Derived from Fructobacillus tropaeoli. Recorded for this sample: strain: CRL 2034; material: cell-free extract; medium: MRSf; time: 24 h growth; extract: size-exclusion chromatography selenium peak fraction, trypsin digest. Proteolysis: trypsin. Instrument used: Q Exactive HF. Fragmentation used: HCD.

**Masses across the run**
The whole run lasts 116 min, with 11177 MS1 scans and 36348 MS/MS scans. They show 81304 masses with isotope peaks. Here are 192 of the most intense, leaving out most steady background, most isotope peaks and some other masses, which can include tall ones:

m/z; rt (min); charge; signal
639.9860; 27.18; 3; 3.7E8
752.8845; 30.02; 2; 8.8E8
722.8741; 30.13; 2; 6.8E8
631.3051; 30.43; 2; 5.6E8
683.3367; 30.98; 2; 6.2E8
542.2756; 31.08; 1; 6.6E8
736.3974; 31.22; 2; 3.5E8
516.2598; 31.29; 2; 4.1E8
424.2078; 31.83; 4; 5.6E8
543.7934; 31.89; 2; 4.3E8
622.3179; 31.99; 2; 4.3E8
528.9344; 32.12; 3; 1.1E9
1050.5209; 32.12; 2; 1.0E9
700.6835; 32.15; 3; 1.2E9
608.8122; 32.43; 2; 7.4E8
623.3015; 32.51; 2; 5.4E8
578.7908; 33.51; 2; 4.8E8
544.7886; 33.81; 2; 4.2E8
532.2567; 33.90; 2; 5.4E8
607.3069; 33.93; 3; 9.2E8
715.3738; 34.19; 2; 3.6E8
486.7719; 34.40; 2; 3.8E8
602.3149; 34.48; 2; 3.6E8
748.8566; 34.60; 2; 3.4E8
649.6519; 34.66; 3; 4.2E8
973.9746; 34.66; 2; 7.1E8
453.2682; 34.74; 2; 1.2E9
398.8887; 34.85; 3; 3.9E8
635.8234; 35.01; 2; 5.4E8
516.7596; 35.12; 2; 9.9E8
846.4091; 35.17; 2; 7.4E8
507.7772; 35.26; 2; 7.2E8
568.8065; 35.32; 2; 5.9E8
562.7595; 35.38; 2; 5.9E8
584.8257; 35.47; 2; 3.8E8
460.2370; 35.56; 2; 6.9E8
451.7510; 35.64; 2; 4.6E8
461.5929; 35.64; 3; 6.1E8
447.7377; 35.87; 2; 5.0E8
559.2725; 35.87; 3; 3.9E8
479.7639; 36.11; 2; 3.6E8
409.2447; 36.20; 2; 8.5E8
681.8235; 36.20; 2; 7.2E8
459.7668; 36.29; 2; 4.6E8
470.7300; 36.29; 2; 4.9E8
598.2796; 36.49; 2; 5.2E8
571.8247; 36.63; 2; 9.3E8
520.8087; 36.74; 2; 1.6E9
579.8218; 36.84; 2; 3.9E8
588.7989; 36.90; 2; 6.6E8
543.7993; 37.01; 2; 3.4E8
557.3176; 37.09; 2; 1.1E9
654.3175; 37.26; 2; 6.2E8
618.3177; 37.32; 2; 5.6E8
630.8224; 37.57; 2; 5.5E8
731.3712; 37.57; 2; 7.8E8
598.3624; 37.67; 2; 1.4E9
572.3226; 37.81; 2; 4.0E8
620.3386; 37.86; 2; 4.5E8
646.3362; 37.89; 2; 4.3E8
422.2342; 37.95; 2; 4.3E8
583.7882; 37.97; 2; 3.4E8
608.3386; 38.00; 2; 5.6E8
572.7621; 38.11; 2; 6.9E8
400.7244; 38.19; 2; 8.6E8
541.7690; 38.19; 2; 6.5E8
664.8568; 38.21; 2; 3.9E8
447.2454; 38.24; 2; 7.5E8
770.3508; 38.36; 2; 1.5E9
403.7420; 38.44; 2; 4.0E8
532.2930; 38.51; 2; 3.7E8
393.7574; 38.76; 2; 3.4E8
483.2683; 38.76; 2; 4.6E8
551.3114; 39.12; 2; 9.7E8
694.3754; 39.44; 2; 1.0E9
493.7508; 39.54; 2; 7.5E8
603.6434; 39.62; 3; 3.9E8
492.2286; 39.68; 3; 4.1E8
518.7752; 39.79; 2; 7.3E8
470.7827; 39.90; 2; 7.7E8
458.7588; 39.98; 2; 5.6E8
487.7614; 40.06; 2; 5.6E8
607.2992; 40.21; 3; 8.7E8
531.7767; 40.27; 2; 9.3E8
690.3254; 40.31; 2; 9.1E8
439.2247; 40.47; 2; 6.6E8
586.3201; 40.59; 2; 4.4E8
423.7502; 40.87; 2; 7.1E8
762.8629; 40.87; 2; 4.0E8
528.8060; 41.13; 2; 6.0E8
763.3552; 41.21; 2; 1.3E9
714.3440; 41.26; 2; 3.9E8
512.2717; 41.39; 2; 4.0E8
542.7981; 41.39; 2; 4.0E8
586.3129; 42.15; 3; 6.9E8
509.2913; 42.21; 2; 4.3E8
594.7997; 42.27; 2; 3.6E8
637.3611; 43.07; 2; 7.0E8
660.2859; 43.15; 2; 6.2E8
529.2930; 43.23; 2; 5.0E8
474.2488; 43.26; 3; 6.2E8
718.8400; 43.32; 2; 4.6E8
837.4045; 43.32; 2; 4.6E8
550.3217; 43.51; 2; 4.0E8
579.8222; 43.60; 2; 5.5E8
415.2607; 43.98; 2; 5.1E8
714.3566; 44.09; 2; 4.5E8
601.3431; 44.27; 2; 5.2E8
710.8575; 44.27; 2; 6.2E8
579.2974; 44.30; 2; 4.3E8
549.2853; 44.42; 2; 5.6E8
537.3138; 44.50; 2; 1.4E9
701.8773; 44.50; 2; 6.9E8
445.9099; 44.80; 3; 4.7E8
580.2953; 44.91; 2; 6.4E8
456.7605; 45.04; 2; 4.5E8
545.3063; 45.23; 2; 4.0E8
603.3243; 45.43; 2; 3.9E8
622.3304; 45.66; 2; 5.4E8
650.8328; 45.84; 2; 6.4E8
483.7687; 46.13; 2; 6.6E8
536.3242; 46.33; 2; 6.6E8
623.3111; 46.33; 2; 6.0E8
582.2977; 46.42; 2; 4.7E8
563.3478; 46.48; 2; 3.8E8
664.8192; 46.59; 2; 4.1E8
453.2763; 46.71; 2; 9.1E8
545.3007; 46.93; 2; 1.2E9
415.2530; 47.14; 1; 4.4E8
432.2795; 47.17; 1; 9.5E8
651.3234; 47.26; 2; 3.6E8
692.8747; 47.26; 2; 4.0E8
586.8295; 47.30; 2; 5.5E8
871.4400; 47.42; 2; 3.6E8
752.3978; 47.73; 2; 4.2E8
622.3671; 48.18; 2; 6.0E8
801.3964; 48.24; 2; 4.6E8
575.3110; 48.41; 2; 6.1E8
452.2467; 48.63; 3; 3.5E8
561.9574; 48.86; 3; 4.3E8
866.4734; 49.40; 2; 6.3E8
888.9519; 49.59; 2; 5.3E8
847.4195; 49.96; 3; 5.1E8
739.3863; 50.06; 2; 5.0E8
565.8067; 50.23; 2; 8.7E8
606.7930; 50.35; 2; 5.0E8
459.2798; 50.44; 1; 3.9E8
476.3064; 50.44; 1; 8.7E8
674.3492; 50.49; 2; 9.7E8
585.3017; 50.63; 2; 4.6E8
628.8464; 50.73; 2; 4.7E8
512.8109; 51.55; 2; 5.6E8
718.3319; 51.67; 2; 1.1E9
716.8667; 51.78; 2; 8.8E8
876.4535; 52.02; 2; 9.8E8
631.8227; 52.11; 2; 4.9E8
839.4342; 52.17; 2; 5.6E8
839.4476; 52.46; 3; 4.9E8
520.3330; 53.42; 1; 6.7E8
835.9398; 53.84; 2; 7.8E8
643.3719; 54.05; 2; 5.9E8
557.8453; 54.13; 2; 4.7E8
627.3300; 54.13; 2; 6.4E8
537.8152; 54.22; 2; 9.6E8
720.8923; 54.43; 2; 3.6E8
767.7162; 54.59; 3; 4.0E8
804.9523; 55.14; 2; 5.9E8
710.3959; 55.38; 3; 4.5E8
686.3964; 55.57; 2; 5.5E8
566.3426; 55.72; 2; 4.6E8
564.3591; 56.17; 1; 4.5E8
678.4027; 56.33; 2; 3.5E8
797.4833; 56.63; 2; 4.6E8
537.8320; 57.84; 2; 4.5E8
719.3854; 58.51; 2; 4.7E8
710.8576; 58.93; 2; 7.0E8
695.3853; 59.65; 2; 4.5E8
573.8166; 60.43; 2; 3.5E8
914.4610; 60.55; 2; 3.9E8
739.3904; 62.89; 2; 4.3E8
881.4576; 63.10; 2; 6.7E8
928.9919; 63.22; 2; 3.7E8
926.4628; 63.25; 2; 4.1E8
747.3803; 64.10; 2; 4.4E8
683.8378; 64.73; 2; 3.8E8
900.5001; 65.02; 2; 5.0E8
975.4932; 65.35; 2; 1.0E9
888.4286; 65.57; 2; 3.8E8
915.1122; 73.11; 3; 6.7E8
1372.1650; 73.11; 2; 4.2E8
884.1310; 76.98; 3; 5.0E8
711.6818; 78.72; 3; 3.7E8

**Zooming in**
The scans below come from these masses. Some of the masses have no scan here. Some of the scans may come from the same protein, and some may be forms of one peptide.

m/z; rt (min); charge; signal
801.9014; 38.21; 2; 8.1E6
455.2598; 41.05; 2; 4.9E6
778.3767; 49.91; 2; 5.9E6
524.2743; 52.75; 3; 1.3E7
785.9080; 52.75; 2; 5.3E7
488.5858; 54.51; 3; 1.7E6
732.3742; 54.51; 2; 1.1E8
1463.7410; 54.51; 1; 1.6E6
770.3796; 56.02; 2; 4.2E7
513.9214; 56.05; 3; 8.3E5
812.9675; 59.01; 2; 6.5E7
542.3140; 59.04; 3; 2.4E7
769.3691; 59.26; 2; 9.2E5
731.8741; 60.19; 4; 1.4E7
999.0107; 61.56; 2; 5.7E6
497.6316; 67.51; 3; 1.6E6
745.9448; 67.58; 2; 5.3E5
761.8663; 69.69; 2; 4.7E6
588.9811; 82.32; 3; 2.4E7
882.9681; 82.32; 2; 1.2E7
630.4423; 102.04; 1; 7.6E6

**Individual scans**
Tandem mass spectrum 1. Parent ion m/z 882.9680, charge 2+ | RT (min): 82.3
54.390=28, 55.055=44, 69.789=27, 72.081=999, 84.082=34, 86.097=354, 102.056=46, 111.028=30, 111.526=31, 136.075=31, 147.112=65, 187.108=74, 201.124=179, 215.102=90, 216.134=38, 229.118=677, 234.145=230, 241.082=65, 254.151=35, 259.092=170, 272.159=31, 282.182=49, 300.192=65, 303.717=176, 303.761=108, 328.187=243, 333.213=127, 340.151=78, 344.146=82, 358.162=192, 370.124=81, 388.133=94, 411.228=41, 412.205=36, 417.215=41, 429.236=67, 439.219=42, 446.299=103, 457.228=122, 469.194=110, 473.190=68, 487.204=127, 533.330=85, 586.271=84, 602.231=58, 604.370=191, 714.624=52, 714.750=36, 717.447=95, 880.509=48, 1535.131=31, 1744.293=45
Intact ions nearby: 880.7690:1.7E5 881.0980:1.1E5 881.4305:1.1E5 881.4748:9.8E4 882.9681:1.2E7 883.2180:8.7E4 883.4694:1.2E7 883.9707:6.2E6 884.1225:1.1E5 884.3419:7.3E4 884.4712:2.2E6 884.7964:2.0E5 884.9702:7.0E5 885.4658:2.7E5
Proposed peptides:
1. LDVEEEVAYIASLVSK | 0.99
Fragment annotation:
ion	m/z
imm V	72.081
b2	229.118
imm L/I	86.097
b3	328.187
y2	234.145
int(VEE)	358.162
y6	604.370
a2	201.124
int(EE)	259.092
int(VEEE)	487.204
y3	333.213
b4	457.228
y4	446.299
y7	717.447
int(EEE)	388.133
int(DV)	215.102
y5	533.330
b5	586.271
int(DVE)	344.146
int(EEE-H2O)	370.124
int(VEE-H2O)	340.151
int(VS)	187.108
int(DVEE)	473.190
a4	429.236
y1	147.112
int(EE-H2O)	241.082
a3	300.192
y8	880.509
imm E	102.056
b4-H2O	439.219
y2-H2O	216.134
int(IAS-H2O)	254.151
imm K-NH3	84.082
imm Y	136.075
int(IAS)	272.159

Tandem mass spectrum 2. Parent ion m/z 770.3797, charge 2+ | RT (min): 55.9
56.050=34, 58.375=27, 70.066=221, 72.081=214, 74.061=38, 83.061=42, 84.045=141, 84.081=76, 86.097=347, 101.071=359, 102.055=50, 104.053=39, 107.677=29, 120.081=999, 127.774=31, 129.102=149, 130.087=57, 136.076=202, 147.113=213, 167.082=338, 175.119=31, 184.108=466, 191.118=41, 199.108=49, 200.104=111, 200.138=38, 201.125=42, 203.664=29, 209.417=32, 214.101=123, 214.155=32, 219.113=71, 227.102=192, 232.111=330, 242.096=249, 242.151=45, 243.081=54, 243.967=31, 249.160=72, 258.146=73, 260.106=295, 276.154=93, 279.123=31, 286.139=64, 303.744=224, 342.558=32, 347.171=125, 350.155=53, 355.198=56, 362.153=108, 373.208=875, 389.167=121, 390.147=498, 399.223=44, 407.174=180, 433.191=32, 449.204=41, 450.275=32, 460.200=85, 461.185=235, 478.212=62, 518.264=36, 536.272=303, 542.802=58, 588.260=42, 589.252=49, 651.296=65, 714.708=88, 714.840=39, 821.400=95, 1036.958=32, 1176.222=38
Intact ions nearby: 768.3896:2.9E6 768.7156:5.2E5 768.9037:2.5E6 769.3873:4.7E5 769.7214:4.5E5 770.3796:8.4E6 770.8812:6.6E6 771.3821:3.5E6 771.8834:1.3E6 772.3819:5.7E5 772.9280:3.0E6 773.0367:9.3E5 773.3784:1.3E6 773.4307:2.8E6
Proposed peptides:
1. QMFAQLGLDYPEK | 0.99
Fragment annotation:
ion	m/z
imm F	120.081
y3	373.208
b3-NH3	390.147
a1	101.071
imm L/I	86.097
a2	232.111
y4	536.272
b2	260.106
b2-H2O	242.096
b4-NH3	461.185
imm P	70.066
y1	147.113
imm Y	136.076
int(PE)	227.102
b3	407.174
y1-H2O	129.102
imm E-H2O	84.045
int(FAQ)	347.171
b3-H2O	389.167
int(AQ)	200.104
y7	821.400
y2	276.154
b4-H2O	460.200
imm K-NH3	84.081
y2-H2O	258.146
int(FA)	219.113
y5	651.296
int(GLD)	286.139
b4	478.212
y1-NH3	130.087
y3-H2O	355.198
b2-NH3	243.081
int(MFA)	350.155
imm E	102.055
int(PE-CO)	199.108
int(QL)	242.151
int(LGLD)	399.223
b5-H2O	588.260
int(FA-CO)	191.118
int(GLDY)	449.204
imm M	104.053
y4-H2O	518.264
int(QL-CO)	214.155

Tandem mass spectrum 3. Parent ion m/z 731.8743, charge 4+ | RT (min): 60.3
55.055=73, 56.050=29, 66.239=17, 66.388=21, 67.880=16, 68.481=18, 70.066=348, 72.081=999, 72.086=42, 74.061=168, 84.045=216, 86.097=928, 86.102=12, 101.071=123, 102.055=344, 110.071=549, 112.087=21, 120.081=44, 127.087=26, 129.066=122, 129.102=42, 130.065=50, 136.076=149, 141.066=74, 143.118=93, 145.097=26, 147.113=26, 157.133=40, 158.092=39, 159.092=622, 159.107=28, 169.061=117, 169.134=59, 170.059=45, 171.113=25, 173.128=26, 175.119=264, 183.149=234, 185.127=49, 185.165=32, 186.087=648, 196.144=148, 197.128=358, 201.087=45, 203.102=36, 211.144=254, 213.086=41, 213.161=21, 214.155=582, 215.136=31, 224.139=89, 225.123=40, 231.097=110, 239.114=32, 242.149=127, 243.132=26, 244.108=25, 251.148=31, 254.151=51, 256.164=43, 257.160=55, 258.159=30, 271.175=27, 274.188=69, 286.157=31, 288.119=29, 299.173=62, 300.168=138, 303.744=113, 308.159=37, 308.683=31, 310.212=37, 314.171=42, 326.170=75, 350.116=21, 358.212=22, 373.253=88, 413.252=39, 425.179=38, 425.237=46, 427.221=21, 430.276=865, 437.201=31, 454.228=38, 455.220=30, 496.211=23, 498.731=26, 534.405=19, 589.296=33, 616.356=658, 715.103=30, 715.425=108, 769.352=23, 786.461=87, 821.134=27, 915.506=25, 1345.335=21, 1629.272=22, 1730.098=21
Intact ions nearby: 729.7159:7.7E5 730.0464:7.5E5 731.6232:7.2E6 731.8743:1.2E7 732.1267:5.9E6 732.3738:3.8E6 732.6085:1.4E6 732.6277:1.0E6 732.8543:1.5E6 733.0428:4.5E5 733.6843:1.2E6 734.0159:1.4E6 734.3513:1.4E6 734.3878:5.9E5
Proposed peptides:
1. QITEYNQHLSSVHTADALEAVWGVVR isolated at M+1 | 0.90
Fragment annotation:
ion	m/z
imm V	72.081
imm L/I	86.097
y4	430.276
y5	616.356
imm W	159.092
a2	214.155
imm H	110.071
imm E	102.055
y1	175.119
imm E-H2O	84.045
imm T	74.061
imm Y	136.076
y5-NH3++	300.168
b2	242.149
a1	101.071
int(TE)	231.097
y6	715.425
int(AV-CO)	143.118
b2-H2O	224.139
y3	373.253
y7	786.461
b3-NH3	326.170
y2	274.188
y2-NH3	257.160
int(AL)	185.127
int(EA)	201.087
int(GVV)	256.164
int(ALE)	314.171
int(TE-H2O)	213.086
b2-NH3	225.123
int(AL-CO)	157.133
y4-NH3	413.252
y1-NH3	158.092
b4-H2O	454.228
int(HTAD)	425.179
int(TE-CO)	203.102
int(HT)	239.114
y5++	308.683
int(VW)	286.157
int(HL)	251.148
b4-NH3	455.220
int(VW-CO)	258.159
int(TAD)	288.119
int(LE)	243.132
b8-H2O++	498.731
int(WG)	244.108
int(AV)	171.113
y8	915.506
y6++	358.212
imm R-NH3	112.087

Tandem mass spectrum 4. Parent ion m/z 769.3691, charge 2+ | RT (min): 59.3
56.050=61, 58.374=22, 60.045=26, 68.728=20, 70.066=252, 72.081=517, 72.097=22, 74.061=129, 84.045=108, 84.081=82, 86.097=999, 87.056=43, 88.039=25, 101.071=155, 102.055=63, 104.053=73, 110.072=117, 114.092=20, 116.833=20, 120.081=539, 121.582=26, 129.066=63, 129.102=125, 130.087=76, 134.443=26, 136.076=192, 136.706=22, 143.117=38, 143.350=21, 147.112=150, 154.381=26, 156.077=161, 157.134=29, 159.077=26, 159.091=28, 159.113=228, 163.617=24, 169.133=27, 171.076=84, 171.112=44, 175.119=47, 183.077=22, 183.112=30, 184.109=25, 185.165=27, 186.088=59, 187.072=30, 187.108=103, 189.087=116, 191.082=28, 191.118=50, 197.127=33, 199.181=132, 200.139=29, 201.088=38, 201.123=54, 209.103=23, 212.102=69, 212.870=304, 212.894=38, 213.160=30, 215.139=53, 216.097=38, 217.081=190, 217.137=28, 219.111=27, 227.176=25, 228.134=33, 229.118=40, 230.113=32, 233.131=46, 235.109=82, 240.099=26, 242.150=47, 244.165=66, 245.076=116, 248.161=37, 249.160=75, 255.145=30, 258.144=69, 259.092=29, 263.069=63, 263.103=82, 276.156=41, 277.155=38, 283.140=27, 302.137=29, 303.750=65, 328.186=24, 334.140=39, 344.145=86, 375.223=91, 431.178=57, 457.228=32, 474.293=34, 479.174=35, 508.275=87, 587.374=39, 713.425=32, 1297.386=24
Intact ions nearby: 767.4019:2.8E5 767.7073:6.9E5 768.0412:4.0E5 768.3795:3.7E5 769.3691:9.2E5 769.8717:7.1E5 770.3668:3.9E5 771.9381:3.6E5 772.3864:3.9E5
Proposed peptides:
1. TDFDEDLDLVVEK | 0.99
Fragment annotation:
ion	m/z
imm L/I	86.097
imm F	120.081
imm V	72.081
b2	217.081
y1	147.112
a1	74.061
y1-H2O	129.102
a2	189.087
imm E-H2O	84.045
y3	375.223
int(DLD)	344.145
imm K-NH3	84.081
y1-NH3	130.087
y2-H2O	258.144
imm E	102.055
y2	276.156
y5	587.374
b4	479.174
y4	474.293
int(DLDL)	457.228
imm D	88.039
int(DLV)	328.186

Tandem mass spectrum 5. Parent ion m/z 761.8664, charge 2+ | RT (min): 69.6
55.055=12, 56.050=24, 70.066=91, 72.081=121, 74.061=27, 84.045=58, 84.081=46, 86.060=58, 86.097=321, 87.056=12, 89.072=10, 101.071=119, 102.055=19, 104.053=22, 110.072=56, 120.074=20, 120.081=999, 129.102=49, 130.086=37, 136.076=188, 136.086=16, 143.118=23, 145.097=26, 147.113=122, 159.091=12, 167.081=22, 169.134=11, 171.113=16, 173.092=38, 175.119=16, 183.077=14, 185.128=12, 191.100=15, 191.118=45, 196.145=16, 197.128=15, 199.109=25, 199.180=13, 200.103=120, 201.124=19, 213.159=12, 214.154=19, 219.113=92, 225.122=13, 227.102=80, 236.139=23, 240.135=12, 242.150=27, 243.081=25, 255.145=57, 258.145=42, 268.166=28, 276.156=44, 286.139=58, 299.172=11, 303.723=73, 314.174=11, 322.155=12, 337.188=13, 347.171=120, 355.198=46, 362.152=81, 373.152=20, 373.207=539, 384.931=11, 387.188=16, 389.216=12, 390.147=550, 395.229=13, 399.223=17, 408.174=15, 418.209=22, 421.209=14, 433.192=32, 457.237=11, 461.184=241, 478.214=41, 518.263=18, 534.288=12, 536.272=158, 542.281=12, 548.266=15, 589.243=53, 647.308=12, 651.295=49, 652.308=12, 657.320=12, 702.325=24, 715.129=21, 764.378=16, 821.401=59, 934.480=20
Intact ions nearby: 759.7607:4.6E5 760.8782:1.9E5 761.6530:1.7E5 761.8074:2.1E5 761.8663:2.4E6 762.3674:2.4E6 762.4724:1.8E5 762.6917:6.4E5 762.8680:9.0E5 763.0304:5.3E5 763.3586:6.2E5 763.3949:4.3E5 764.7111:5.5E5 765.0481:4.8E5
Compared with scan 2, the neutral mass is about 17.03 Da lighter. The peaks in common include scan 2's y1, y2, y3, y4, y5 and y7. Moved by the same mass: that scan's b2 to 243.081, b3 to 390.147, b4 to 461.184.
Proposed peptides:
1. (-17.03)-QMFAQLGLDYPEK | 0.99
Fragment annotation:
ion	m/z
imm F	120.081
b3	390.147
y3	373.207
imm L/I	86.097
b4	461.184
imm Y	136.076
y4	536.272
y1	147.113
int(AQ)	200.103
int(FAQ)	347.171
imm Q	101.071
int(FA)	219.113
imm P	70.066
a3	362.152
int(PE)	227.102
y7	821.401
a1	84.045
int(GLD)	286.139
b5	589.243
y1-H2O	129.102
y5	651.295
y3-H2O	355.198
imm K-NH3	84.081
int(FA-CO)	191.118
y2	276.156
y2-H2O	258.145
int(MFAQ)	478.214
y1-NH3	130.086
a4	433.192
int(QL)	242.150
int(PE-CO)	199.109
b2	243.081
b6	702.325
int(LG-CO)	143.118
imm M	104.053
y8	934.480
int(QL-CO)	214.154
imm E	102.055
y4-H2O	518.263
int(LGLD)	399.223
int(LG)	171.113
y6	764.378
int(QLG)	299.172

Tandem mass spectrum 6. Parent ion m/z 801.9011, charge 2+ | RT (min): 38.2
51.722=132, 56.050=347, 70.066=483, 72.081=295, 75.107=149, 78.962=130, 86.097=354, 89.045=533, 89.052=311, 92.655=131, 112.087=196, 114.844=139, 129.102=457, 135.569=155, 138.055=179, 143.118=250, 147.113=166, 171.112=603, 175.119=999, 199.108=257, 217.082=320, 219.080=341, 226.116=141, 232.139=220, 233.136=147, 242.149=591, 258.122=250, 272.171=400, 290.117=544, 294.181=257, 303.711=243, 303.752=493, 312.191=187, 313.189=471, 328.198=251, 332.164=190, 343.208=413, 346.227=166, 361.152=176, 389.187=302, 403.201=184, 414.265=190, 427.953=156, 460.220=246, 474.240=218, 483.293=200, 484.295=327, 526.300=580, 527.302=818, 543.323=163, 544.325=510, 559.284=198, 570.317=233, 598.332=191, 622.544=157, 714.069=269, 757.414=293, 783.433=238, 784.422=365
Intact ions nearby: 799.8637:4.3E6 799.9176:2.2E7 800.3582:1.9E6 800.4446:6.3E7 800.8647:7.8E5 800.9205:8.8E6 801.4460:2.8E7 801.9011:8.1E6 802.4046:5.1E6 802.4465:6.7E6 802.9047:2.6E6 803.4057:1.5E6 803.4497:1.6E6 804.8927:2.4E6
Proposed peptides:
1. AVAAM(+15.99)LQPVM(+15.99)TDAPR | 0.99
Fragment annotation:
ion	m/z
y1	175.119
b2	171.112
b3	242.149
int(AAM(+15.99))	290.117
imm P	70.066
b4	313.189
y3	343.208
y2	272.171
imm L/I	86.097
int(M(+15.99)LQ)	389.187
imm V	72.081
a2	143.118
b5	460.220
y5	559.284
imm R-NH3	112.087
int(AM(+15.99)L)	332.164
y7++	403.201

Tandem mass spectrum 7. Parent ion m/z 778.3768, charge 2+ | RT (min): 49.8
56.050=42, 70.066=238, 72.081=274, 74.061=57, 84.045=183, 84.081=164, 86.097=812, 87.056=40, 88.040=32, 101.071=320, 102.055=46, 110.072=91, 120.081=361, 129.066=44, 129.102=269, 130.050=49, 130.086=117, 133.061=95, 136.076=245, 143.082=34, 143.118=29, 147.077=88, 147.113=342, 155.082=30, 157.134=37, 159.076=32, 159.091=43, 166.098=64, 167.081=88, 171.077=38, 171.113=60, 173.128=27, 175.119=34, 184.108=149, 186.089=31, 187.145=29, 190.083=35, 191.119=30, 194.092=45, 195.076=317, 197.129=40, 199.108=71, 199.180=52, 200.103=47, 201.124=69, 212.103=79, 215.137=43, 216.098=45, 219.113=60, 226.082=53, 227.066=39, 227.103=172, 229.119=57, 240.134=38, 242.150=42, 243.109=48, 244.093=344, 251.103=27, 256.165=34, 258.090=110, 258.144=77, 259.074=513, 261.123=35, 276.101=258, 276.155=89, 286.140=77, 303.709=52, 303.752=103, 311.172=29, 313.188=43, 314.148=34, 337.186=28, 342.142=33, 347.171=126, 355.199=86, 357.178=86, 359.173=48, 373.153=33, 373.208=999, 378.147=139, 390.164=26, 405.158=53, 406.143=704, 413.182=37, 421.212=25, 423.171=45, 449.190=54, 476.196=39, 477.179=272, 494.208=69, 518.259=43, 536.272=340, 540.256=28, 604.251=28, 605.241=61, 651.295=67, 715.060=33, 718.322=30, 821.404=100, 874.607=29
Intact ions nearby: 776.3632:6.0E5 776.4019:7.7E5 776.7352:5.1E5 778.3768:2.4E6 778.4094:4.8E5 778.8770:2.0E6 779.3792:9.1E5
Against scan 2, the neutral mass is about 15.99 Da heavier. Recurring here: scan 2's y1, y2, y3, y4, y5 and y7. Shifted by that mass: that scan's b2 to 276.101, b3 to 423.171, b4 to 494.208.
Proposed peptides:
1. QM(+15.99)FAQLGLDYPEK | 0.99
Fragment annotation:
ion	m/z
y3	373.208
imm L/I	86.097
b3-NH3	406.143
b2-NH3	259.074
imm F	120.081
y1	147.113
y4	536.272
a1	101.071
b4-NH3	477.179
y1-H2O	129.102
b2	276.101
imm Y	136.076
imm P	70.066
imm E-H2O	84.045
int(PE)	227.103
imm K-NH3	84.081
int(FAQ)	347.171
y1-NH3	130.086
b2-H2O	258.090
y7	821.404
y2	276.155
y3-H2O	355.199
b2-CH4SO	212.103
y2-H2O	258.144
int(GLD)	286.140
int(PE-CO)	199.108
int(LD-CO)	201.124
b4	494.208
y5	651.295
b5-NH3	605.241
int(FA)	219.113
int(LG)	171.113
int(LD)	229.119
b3-H2O	405.158
b3-CH4SO	359.173
int(AQ)	200.103
imm E	102.055
b3	423.171
y4-H2O	518.259
int(AQL)	313.188
int(QL)	242.150
b4-H2O	476.196
int(YP)	261.123
imm D	88.040
b6-NH3	718.322
int(FA-CO)	191.119
int(LG-CO)	143.118
b5-H2O	604.251
int(YPE)	390.164

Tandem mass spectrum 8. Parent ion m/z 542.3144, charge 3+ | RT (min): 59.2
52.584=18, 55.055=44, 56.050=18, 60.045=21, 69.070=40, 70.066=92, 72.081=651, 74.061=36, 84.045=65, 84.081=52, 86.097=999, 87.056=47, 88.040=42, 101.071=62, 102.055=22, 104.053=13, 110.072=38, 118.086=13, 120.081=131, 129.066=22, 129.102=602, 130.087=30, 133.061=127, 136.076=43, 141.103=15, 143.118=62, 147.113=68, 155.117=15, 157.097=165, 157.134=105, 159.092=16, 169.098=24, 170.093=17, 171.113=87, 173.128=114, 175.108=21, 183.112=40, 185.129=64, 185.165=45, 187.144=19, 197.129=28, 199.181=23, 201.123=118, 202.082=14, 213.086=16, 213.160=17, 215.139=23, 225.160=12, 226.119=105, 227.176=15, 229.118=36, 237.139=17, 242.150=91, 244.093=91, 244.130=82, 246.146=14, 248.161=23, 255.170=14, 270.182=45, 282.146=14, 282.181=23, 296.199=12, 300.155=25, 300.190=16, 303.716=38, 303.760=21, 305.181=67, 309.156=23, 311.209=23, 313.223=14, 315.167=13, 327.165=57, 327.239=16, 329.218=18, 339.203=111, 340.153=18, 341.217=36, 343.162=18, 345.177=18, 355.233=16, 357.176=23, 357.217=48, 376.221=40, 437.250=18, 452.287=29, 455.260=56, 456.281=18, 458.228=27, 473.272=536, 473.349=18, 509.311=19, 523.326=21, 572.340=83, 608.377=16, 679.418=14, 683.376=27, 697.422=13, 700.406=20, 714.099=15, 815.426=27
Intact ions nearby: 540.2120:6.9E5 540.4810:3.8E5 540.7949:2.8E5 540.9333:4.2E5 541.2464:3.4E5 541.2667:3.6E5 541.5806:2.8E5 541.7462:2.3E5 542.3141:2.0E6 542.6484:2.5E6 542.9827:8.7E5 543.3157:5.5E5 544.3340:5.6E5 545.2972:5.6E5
Proposed peptides:
1. GVSLVGLAIDQVPAGTK | 0.99
Fragment annotation:
ion	m/z
imm L/I	86.097
imm V	72.081
a2	129.102
y5	473.272
b2	157.097
int(SL)	201.123
int(SL-CO)	173.128
b4-H2O	339.203
b3-H2O	226.119
int(LA-CO)	157.134
imm P	70.066
int(DQ)	244.093
int(GLA)	242.150
int(GL)	171.113
y6	572.340
b3	244.130
y1	147.113
y3	305.181
imm Q-NH3	84.045
int(LA)	185.129
imm Q	101.071
int(GL-CO)	143.118
int(PAGT)	327.165
y5-H2O	455.260
imm K-NH3	84.081
b4	357.217
int(LV-CO)	185.165
int(LVG)	270.182
imm D	88.040
y4	376.221
int(SL-H2O)	183.112
y1++	74.061
int(VGLA)	341.217
int(ID)	229.118
y1-NH3	130.087
int(VP)	197.129
y7-NH3	683.376
y8	815.426
int(AID)	300.155
int(PA)	169.098
int(IDQ)	357.176
y2	248.161
int(VSL-H2O)	282.181
int(AG)	129.066
imm S	60.045
y7	700.406
b5	456.281
int(DQV)	343.162
a4	329.218
y5++	237.139
int(LV)	213.160
b7-H2O	608.377
int(GLAI)	355.233
int(VSL)	300.190
int(PA-CO)	141.103
b8-H2O	679.418
b8	697.422

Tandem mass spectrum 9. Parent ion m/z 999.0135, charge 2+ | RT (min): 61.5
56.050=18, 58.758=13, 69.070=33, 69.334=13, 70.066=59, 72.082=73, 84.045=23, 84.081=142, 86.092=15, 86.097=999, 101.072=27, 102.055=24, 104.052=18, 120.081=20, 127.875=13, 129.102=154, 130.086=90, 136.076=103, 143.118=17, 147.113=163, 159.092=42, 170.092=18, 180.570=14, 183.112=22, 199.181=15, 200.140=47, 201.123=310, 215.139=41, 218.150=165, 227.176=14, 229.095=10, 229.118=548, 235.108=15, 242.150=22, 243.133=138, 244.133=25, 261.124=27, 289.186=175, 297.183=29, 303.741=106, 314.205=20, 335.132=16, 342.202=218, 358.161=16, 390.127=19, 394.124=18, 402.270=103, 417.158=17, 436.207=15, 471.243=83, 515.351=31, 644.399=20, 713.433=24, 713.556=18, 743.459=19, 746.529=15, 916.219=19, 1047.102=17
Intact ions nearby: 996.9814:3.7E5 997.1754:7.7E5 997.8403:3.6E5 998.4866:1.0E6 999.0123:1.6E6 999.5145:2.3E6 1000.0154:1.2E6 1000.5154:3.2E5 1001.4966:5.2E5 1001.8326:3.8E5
Proposed peptides:
1. DLIEYDDFDKVEILAAK | 0.99
Fragment annotation:
ion	m/z
imm L/I	86.097
b2	229.118
a2	201.123
b3	342.202
y3	289.186
y2	218.150
y1	147.113
y1-H2O	129.102
imm K-NH3	84.081
int(IE)	243.133
imm Y	136.076
y4	402.270
y1-NH3	130.086
b4	471.243
imm V	72.082
y2-H2O	200.140
int(IE-CO)	215.139
y5	515.351
imm E	102.055
imm E-H2O	84.045
a3	314.205
y6	644.399
imm F	120.081
y7	743.459
int(YDD)	394.124
int(LI-CO)	199.181
int(LI)	227.176

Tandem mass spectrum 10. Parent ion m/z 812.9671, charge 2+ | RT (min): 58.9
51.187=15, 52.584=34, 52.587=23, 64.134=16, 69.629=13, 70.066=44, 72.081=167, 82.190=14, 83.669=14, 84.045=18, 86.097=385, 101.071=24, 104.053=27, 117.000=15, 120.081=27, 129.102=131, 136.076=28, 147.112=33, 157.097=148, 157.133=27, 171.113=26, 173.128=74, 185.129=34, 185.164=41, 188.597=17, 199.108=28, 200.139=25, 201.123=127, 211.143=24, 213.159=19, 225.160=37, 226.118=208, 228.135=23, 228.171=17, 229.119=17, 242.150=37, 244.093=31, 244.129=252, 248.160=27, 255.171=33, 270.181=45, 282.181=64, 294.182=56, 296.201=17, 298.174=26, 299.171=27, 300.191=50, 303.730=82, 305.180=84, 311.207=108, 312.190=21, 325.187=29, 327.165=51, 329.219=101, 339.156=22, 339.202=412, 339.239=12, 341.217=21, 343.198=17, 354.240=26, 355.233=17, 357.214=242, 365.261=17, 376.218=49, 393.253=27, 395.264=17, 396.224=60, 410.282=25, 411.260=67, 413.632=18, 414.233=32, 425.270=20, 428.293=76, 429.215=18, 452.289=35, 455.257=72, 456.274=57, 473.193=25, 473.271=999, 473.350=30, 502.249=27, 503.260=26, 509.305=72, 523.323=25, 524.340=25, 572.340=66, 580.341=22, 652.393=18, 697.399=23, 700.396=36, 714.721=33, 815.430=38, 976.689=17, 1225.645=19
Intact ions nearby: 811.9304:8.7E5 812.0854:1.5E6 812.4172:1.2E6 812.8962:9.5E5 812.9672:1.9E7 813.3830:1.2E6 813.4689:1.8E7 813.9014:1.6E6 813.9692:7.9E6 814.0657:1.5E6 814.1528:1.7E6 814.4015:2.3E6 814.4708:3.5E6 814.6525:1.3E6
The same neutral mass as scan 8, at another charge and at about the same time. The peaks in common include scan 8's y1, y2, y3, y4, y5, y6, y7 and y8.
Proposed peptides:
1. GVSLVGLAIDQVPAGTK | 0.99
Fragment annotation:
ion	m/z
y5	473.271
b4-H2O	339.202
imm L/I	86.097
b3	244.129
b4	357.214
b3-H2O	226.118
imm V	72.081
b2	157.097
a2	129.102
int(SL)	201.123
a4	329.219
y3	305.180
int(SL-CO)	173.128
y5-H2O	455.257
y6	572.340
int(VSL-H2O)	282.181
int(QVPA)	396.224
int(PAGT)	327.165
int(VSL)	300.191
y4	376.218
int(LVG)	270.181
imm P	70.066
int(LV-CO)	185.164
y8	815.430
int(GLA)	242.150
y7	700.396
int(LA)	185.129
y1	147.112
int(DQ)	244.093
int(QVP)	325.187
int(LA-CO)	157.133
y2	248.160
int(GL)	171.113
int(QV-CO)	200.139
imm Q	101.071
int(QV)	228.135
int(VGLA)	341.217
int(LV)	213.159
imm Q-NH3	84.045
int(ID)	229.119
int(GLAI)	355.233

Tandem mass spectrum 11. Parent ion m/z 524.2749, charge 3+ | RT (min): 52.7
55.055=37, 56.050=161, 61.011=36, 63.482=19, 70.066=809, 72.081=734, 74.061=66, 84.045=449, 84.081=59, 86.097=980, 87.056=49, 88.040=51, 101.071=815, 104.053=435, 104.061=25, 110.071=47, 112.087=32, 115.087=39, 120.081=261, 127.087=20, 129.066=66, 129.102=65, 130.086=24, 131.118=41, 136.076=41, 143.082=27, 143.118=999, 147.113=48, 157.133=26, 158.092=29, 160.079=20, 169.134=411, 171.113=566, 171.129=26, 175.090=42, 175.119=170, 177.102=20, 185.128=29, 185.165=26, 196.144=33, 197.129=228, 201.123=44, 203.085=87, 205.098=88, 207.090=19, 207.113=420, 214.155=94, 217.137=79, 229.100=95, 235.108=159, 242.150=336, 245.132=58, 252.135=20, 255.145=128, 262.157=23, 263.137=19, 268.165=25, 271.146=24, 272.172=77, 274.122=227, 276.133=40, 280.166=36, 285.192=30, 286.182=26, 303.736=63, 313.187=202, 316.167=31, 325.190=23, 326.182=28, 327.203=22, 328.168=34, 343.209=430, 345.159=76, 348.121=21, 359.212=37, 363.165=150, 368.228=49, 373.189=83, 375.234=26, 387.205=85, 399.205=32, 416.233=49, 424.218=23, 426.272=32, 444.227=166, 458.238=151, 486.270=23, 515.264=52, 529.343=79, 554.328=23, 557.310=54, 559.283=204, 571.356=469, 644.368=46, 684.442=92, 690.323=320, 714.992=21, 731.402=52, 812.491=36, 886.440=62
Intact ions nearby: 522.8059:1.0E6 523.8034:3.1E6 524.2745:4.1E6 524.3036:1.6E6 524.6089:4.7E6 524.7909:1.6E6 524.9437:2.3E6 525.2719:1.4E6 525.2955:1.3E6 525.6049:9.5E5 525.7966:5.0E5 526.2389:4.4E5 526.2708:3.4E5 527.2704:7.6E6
Relative to scan 6, the neutral mass is about 31.98 Da lighter. Recurring here: scan 6's b2, b3, b4, y1, y2, y3 and y5.
Proposed peptides:
1. AVAAMLQPVMTDAPR | 0.99
Fragment annotation:
ion	m/z
a2	143.118
imm L/I	86.097
imm Q	101.071
imm P	70.066
imm V	72.081
b2	171.113
imm Q-NH3	84.045
imm M	104.053
y3	343.209
int(PV-CO)	169.134
b3	242.150
y6	690.323
int(PV)	197.129
int(AAM)	274.122
y5	559.283
b4	313.187
y1	175.119
b5	444.227
y4	458.238
y2-NH3	255.145
a3	214.155
int(AM)	203.085
int(AAML)	387.205
int(MLQ)	373.189
int(ML-CO)	217.137
y2	272.172
imm T	74.061
y8	886.440
int(ML)	245.132
b6	557.310
imm D	88.040
a5	416.233
int(AM-CO)	175.090
int(AA-CO)	115.087
int(PVM)	328.168
imm R-NH3	112.087
int(AML)	316.167
a4	285.192
y1-NH3	158.092
y3-NH3	326.182
int(AA)	143.082
int(MTD)	348.121

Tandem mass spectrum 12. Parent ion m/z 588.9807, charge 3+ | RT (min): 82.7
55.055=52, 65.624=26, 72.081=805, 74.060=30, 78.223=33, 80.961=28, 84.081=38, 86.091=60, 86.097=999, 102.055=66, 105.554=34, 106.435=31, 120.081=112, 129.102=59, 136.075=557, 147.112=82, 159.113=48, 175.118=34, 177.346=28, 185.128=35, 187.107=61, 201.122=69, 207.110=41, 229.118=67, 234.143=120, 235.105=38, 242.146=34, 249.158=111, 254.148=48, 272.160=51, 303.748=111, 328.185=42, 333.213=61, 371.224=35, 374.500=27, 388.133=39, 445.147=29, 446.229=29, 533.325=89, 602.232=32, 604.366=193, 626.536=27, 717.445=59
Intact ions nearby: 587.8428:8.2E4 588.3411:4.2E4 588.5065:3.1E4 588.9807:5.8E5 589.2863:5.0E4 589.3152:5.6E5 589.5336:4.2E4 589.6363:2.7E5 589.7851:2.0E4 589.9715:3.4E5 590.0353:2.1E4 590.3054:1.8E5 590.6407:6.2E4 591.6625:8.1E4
Same neutral mass as scan 1, at another charge and at about the same time. Shared peaks include that scan's b2, b3, y1, y2, y3, y5, y6 and y7.
Proposed peptides:
1. LDVEEEVAYIASLVSK | 0.99
Fragment annotation:
ion	m/z
imm L/I	86.097
imm V	72.081
imm Y	136.075
y6	604.366
y2	234.143
y5	533.325
y1	147.112
a2	201.122
b2	229.118
imm E	102.055
int(VS)	187.107
y3	333.213
y1-H2O	129.102
y7	717.445
int(IAS)	272.160
int(IAS-H2O)	254.148
int(VS-CO)	159.113
b3	328.185
int(AY-CO)	207.110
int(EEE)	388.133
int(AY)	235.105
imm K-NH3	84.081
int(IA)	185.128
y1++	74.060

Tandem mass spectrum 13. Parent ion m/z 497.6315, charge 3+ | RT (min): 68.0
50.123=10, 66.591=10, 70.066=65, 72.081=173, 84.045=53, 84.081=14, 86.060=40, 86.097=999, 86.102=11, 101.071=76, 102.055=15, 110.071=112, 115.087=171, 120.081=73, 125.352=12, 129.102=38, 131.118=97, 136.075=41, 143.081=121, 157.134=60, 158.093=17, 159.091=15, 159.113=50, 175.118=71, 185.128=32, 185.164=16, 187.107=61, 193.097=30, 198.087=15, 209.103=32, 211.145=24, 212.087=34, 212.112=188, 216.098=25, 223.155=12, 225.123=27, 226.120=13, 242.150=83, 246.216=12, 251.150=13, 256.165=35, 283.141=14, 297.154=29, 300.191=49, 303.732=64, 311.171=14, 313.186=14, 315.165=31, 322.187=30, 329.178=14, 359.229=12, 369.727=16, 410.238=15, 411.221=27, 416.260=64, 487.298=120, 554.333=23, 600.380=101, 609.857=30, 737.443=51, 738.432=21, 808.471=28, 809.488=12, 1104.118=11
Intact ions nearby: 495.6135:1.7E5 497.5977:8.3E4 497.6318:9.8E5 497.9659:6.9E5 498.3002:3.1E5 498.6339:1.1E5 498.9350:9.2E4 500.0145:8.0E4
Proposed peptides:
1. AALQSVLAHLAGALR | 0.99
Fragment annotation:
ion	m/z
imm L/I	86.097
imm V	72.081
a2	115.087
b2	143.081
y5	487.298
imm H	110.071
y6	600.380
int(LQ)	242.150
imm Q	101.071
y1	175.118
y4	416.260
int(SV)	187.107
int(AL-CO)	157.134
imm Q-NH3	84.045
y7	737.443
int(SV-CO)	159.113
int(SVL)	300.191
b3	256.165
int(AL)	185.128
int(AH)	209.103
int(QSV)	315.165
int(LAH)	322.187
y12-NH3++	609.857
int(QSV-H2O)	297.154
y8	808.471
int(QS)	216.098
y11++	554.333
y1-NH3	158.093
int(QS-H2O)	198.087
int(ALQ)	313.186
int(HL)	251.150
int(HL-CO)	223.155

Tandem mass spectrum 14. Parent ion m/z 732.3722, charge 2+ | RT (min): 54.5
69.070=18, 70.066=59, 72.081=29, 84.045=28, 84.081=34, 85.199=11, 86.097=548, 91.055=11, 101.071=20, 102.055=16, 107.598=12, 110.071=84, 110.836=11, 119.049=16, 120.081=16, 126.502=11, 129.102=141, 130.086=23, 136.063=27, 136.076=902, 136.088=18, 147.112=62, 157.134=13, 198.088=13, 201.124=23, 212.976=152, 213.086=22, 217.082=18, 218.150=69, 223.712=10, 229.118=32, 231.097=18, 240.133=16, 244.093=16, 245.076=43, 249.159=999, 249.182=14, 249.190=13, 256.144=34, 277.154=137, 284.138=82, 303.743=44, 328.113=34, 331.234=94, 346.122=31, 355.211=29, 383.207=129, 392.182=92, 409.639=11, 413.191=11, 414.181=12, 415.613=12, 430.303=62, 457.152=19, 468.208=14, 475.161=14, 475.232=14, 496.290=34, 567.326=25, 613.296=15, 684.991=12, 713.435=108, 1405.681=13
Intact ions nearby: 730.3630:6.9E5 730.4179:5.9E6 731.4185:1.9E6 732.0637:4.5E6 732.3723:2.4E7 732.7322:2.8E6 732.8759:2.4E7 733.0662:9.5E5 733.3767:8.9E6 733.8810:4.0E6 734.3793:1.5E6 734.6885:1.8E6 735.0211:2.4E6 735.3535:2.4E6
Proposed peptides:
1. YIDETEPWVLAK | 0.99
Fragment annotation:
ion	m/z
a2	249.159
imm Y	136.076
imm L/I	86.097
y1-H2O	129.102
b2	277.154
int(PWV)	383.207
y6	713.435
y3	331.234
b3	392.182
int(PW)	284.138
y2	218.150
y4	430.303
y1	147.112
imm P	70.066
int(DE)	245.076
imm K-NH3	84.081
int(DET-H2O)	328.113
int(PWVL)	496.290
int(PW-CO)	256.144
int(ID)	229.118
int(DET)	346.122
imm V	72.081
imm E-H2O	84.045
int(PWVLA)	567.326
y1-NH3	130.086
y2-NH3	201.124
int(ET-H2O)	213.086
int(DE-CO)	217.082
int(ET)	231.097
imm E	102.055

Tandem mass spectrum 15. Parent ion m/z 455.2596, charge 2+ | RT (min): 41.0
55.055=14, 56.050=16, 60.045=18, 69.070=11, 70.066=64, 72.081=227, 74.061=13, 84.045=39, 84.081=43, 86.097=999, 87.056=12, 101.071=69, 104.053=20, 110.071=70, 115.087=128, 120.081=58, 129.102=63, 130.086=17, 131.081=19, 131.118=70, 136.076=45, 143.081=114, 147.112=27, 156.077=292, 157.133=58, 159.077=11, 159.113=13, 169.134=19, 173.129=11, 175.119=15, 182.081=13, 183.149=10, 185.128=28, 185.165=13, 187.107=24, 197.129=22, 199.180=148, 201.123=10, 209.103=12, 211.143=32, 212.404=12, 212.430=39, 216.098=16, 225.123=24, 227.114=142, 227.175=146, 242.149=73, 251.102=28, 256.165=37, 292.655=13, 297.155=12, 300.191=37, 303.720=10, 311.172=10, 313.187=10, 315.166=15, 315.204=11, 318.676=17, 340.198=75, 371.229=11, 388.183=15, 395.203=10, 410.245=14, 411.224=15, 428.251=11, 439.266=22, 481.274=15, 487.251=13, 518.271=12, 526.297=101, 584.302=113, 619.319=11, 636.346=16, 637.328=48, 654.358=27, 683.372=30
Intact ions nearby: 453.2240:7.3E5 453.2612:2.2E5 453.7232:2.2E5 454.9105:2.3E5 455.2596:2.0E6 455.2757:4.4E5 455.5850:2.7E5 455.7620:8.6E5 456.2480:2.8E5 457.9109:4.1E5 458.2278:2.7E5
Relative to scan 13, this peptide measures about 581.37 Da lighter. Shared peaks include scan 13's b2 and b3. Shifted by that mass: scan 13's y7 to 156.077 (y1 here).
Proposed peptides:
1. AALQSVLAH | 0.99
Fragment annotation:
ion	m/z
imm L/I	86.097
y1	156.077
imm V	72.081
y2	227.114
a2	115.087
b2	143.081
y5	526.297
y3	340.198
int(LQ)	242.149
imm H	110.071
imm Q	101.071
int(AL-CO)	157.133
y6-NH3	637.328
imm Q-NH3	84.045
b3	256.165
int(SVL)	300.191
int(AL)	185.128
y6	654.358
int(SV)	187.107
y4	439.266
imm S	60.045
y6-H2O++	318.676
y6-H2O	636.346
int(QS)	216.098
y8-NH3++	411.224
int(QSV)	315.166
int(SV-CO)	159.113
int(QSV-H2O)	297.155
y2-H2O	209.103
int(SVLA)	371.229
int(LQSV)	428.251
int(ALQ)	313.187

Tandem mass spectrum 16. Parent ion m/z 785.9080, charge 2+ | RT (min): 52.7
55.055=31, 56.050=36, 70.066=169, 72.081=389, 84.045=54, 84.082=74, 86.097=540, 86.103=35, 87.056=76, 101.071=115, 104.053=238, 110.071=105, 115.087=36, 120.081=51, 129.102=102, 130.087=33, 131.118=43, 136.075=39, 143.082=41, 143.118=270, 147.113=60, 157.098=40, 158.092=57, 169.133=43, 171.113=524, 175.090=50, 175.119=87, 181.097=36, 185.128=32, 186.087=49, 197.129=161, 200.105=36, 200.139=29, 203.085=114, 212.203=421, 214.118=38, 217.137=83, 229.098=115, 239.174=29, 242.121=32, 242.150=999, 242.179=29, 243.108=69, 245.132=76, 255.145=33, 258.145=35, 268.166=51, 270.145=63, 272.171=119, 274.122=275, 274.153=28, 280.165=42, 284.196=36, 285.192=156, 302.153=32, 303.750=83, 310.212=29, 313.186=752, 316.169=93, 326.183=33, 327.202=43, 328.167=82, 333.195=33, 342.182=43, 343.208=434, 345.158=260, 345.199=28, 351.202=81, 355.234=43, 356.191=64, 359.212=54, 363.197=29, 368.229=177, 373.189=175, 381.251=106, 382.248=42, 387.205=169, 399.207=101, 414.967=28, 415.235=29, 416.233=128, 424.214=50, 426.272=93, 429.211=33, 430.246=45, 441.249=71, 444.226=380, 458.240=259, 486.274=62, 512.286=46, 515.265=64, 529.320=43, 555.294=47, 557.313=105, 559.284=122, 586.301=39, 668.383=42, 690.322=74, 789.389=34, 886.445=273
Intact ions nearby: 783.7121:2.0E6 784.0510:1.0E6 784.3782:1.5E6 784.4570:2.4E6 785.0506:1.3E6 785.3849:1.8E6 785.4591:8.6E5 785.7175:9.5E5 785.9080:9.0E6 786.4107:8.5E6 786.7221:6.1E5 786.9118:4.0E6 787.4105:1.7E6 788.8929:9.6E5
Same neutral mass as scan 11, in a different charge state and at about the same time. Shared peaks include scan 11's b6, y1, y2, y3, y4, y5, y6 and y8.
Proposed peptides:
1. AVAAMLQPVMTDAPR | 0.99
Fragment annotation:
ion	m/z
b3	242.150
b4	313.186
imm L/I	86.097
b2	171.113
y3	343.208
imm V	72.081
b5	444.226
int(AAM)	274.122
y8	886.445
a2	143.118
y4	458.240
imm M	104.053
int(MLQ)	373.189
imm P	70.066
int(AAML)	387.205
int(PV)	197.129
a4	285.192
a5	416.233
y5	559.284
y2	272.171
imm Q	101.071
int(AM)	203.085
b6	557.313
int(AML)	316.169
y1	175.119
int(ML-CO)	217.137
int(PVM)	328.167
int(ML)	245.132
y6	690.322
y1-NH3	158.092
imm Q-NH3	84.045
int(AM-CO)	175.090
y10-H2O++	555.294
int(PV-CO)	169.133
int(AA)	143.082
int(AA-CO)	115.087
y7	789.389
y2-NH3	255.145
y3-NH3	326.183

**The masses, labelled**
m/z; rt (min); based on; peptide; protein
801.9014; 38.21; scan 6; AVAAM(+15.99)LQPVM(+15.99)TDAPR; metG
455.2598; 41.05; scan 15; AALQSVLAH; metG
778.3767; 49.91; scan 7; QM(+15.99)FAQLGLDYPEK; metG
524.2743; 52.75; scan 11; AVAAMLQPVMTDAPR; metG
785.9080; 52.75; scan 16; AVAAMLQPVMTDAPR; metG
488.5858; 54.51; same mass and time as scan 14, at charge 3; YIDETEPWVLAK; metG
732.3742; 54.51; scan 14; YIDETEPWVLAK; metG
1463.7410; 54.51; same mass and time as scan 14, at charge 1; YIDETEPWVLAK; metG
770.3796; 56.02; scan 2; QMFAQLGLDYPEK; metG
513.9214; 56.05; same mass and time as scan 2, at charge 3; QMFAQLGLDYPEK; metG
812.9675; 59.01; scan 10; GVSLVGLAIDQVPAGTK; metG
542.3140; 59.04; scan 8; GVSLVGLAIDQVPAGTK; metG
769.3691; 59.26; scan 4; TDFDEDLDLVVEK; metG
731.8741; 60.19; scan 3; QITEYNQHLSSVHTADALEAVWGVVR isolated at M+1; metG
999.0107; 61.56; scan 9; DLIEYDDFDKVEILAAK; metG
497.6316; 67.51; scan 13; AALQSVLAHLAGALR; metG
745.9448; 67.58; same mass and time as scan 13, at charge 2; AALQSVLAHLAGALR; metG
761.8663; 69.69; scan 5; (-17.03)-QMFAQLGLDYPEK; metG
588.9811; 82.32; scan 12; LDVEEEVAYIASLVSK; metG
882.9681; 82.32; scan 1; LDVEEEVAYIASLVSK; metG
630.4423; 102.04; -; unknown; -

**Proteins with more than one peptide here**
- Scans 1, 2, 3, 4, 5, 6, 7, 8, 9, 10, 11, 12, 13, 14, 15 and 16: 10 peptides of Methionine--tRNA ligase (metG, A0A3F3HG39). These scans cover residues 392-430, 435-446, 456-515, 527-542 and 572-588 of its 680 residues.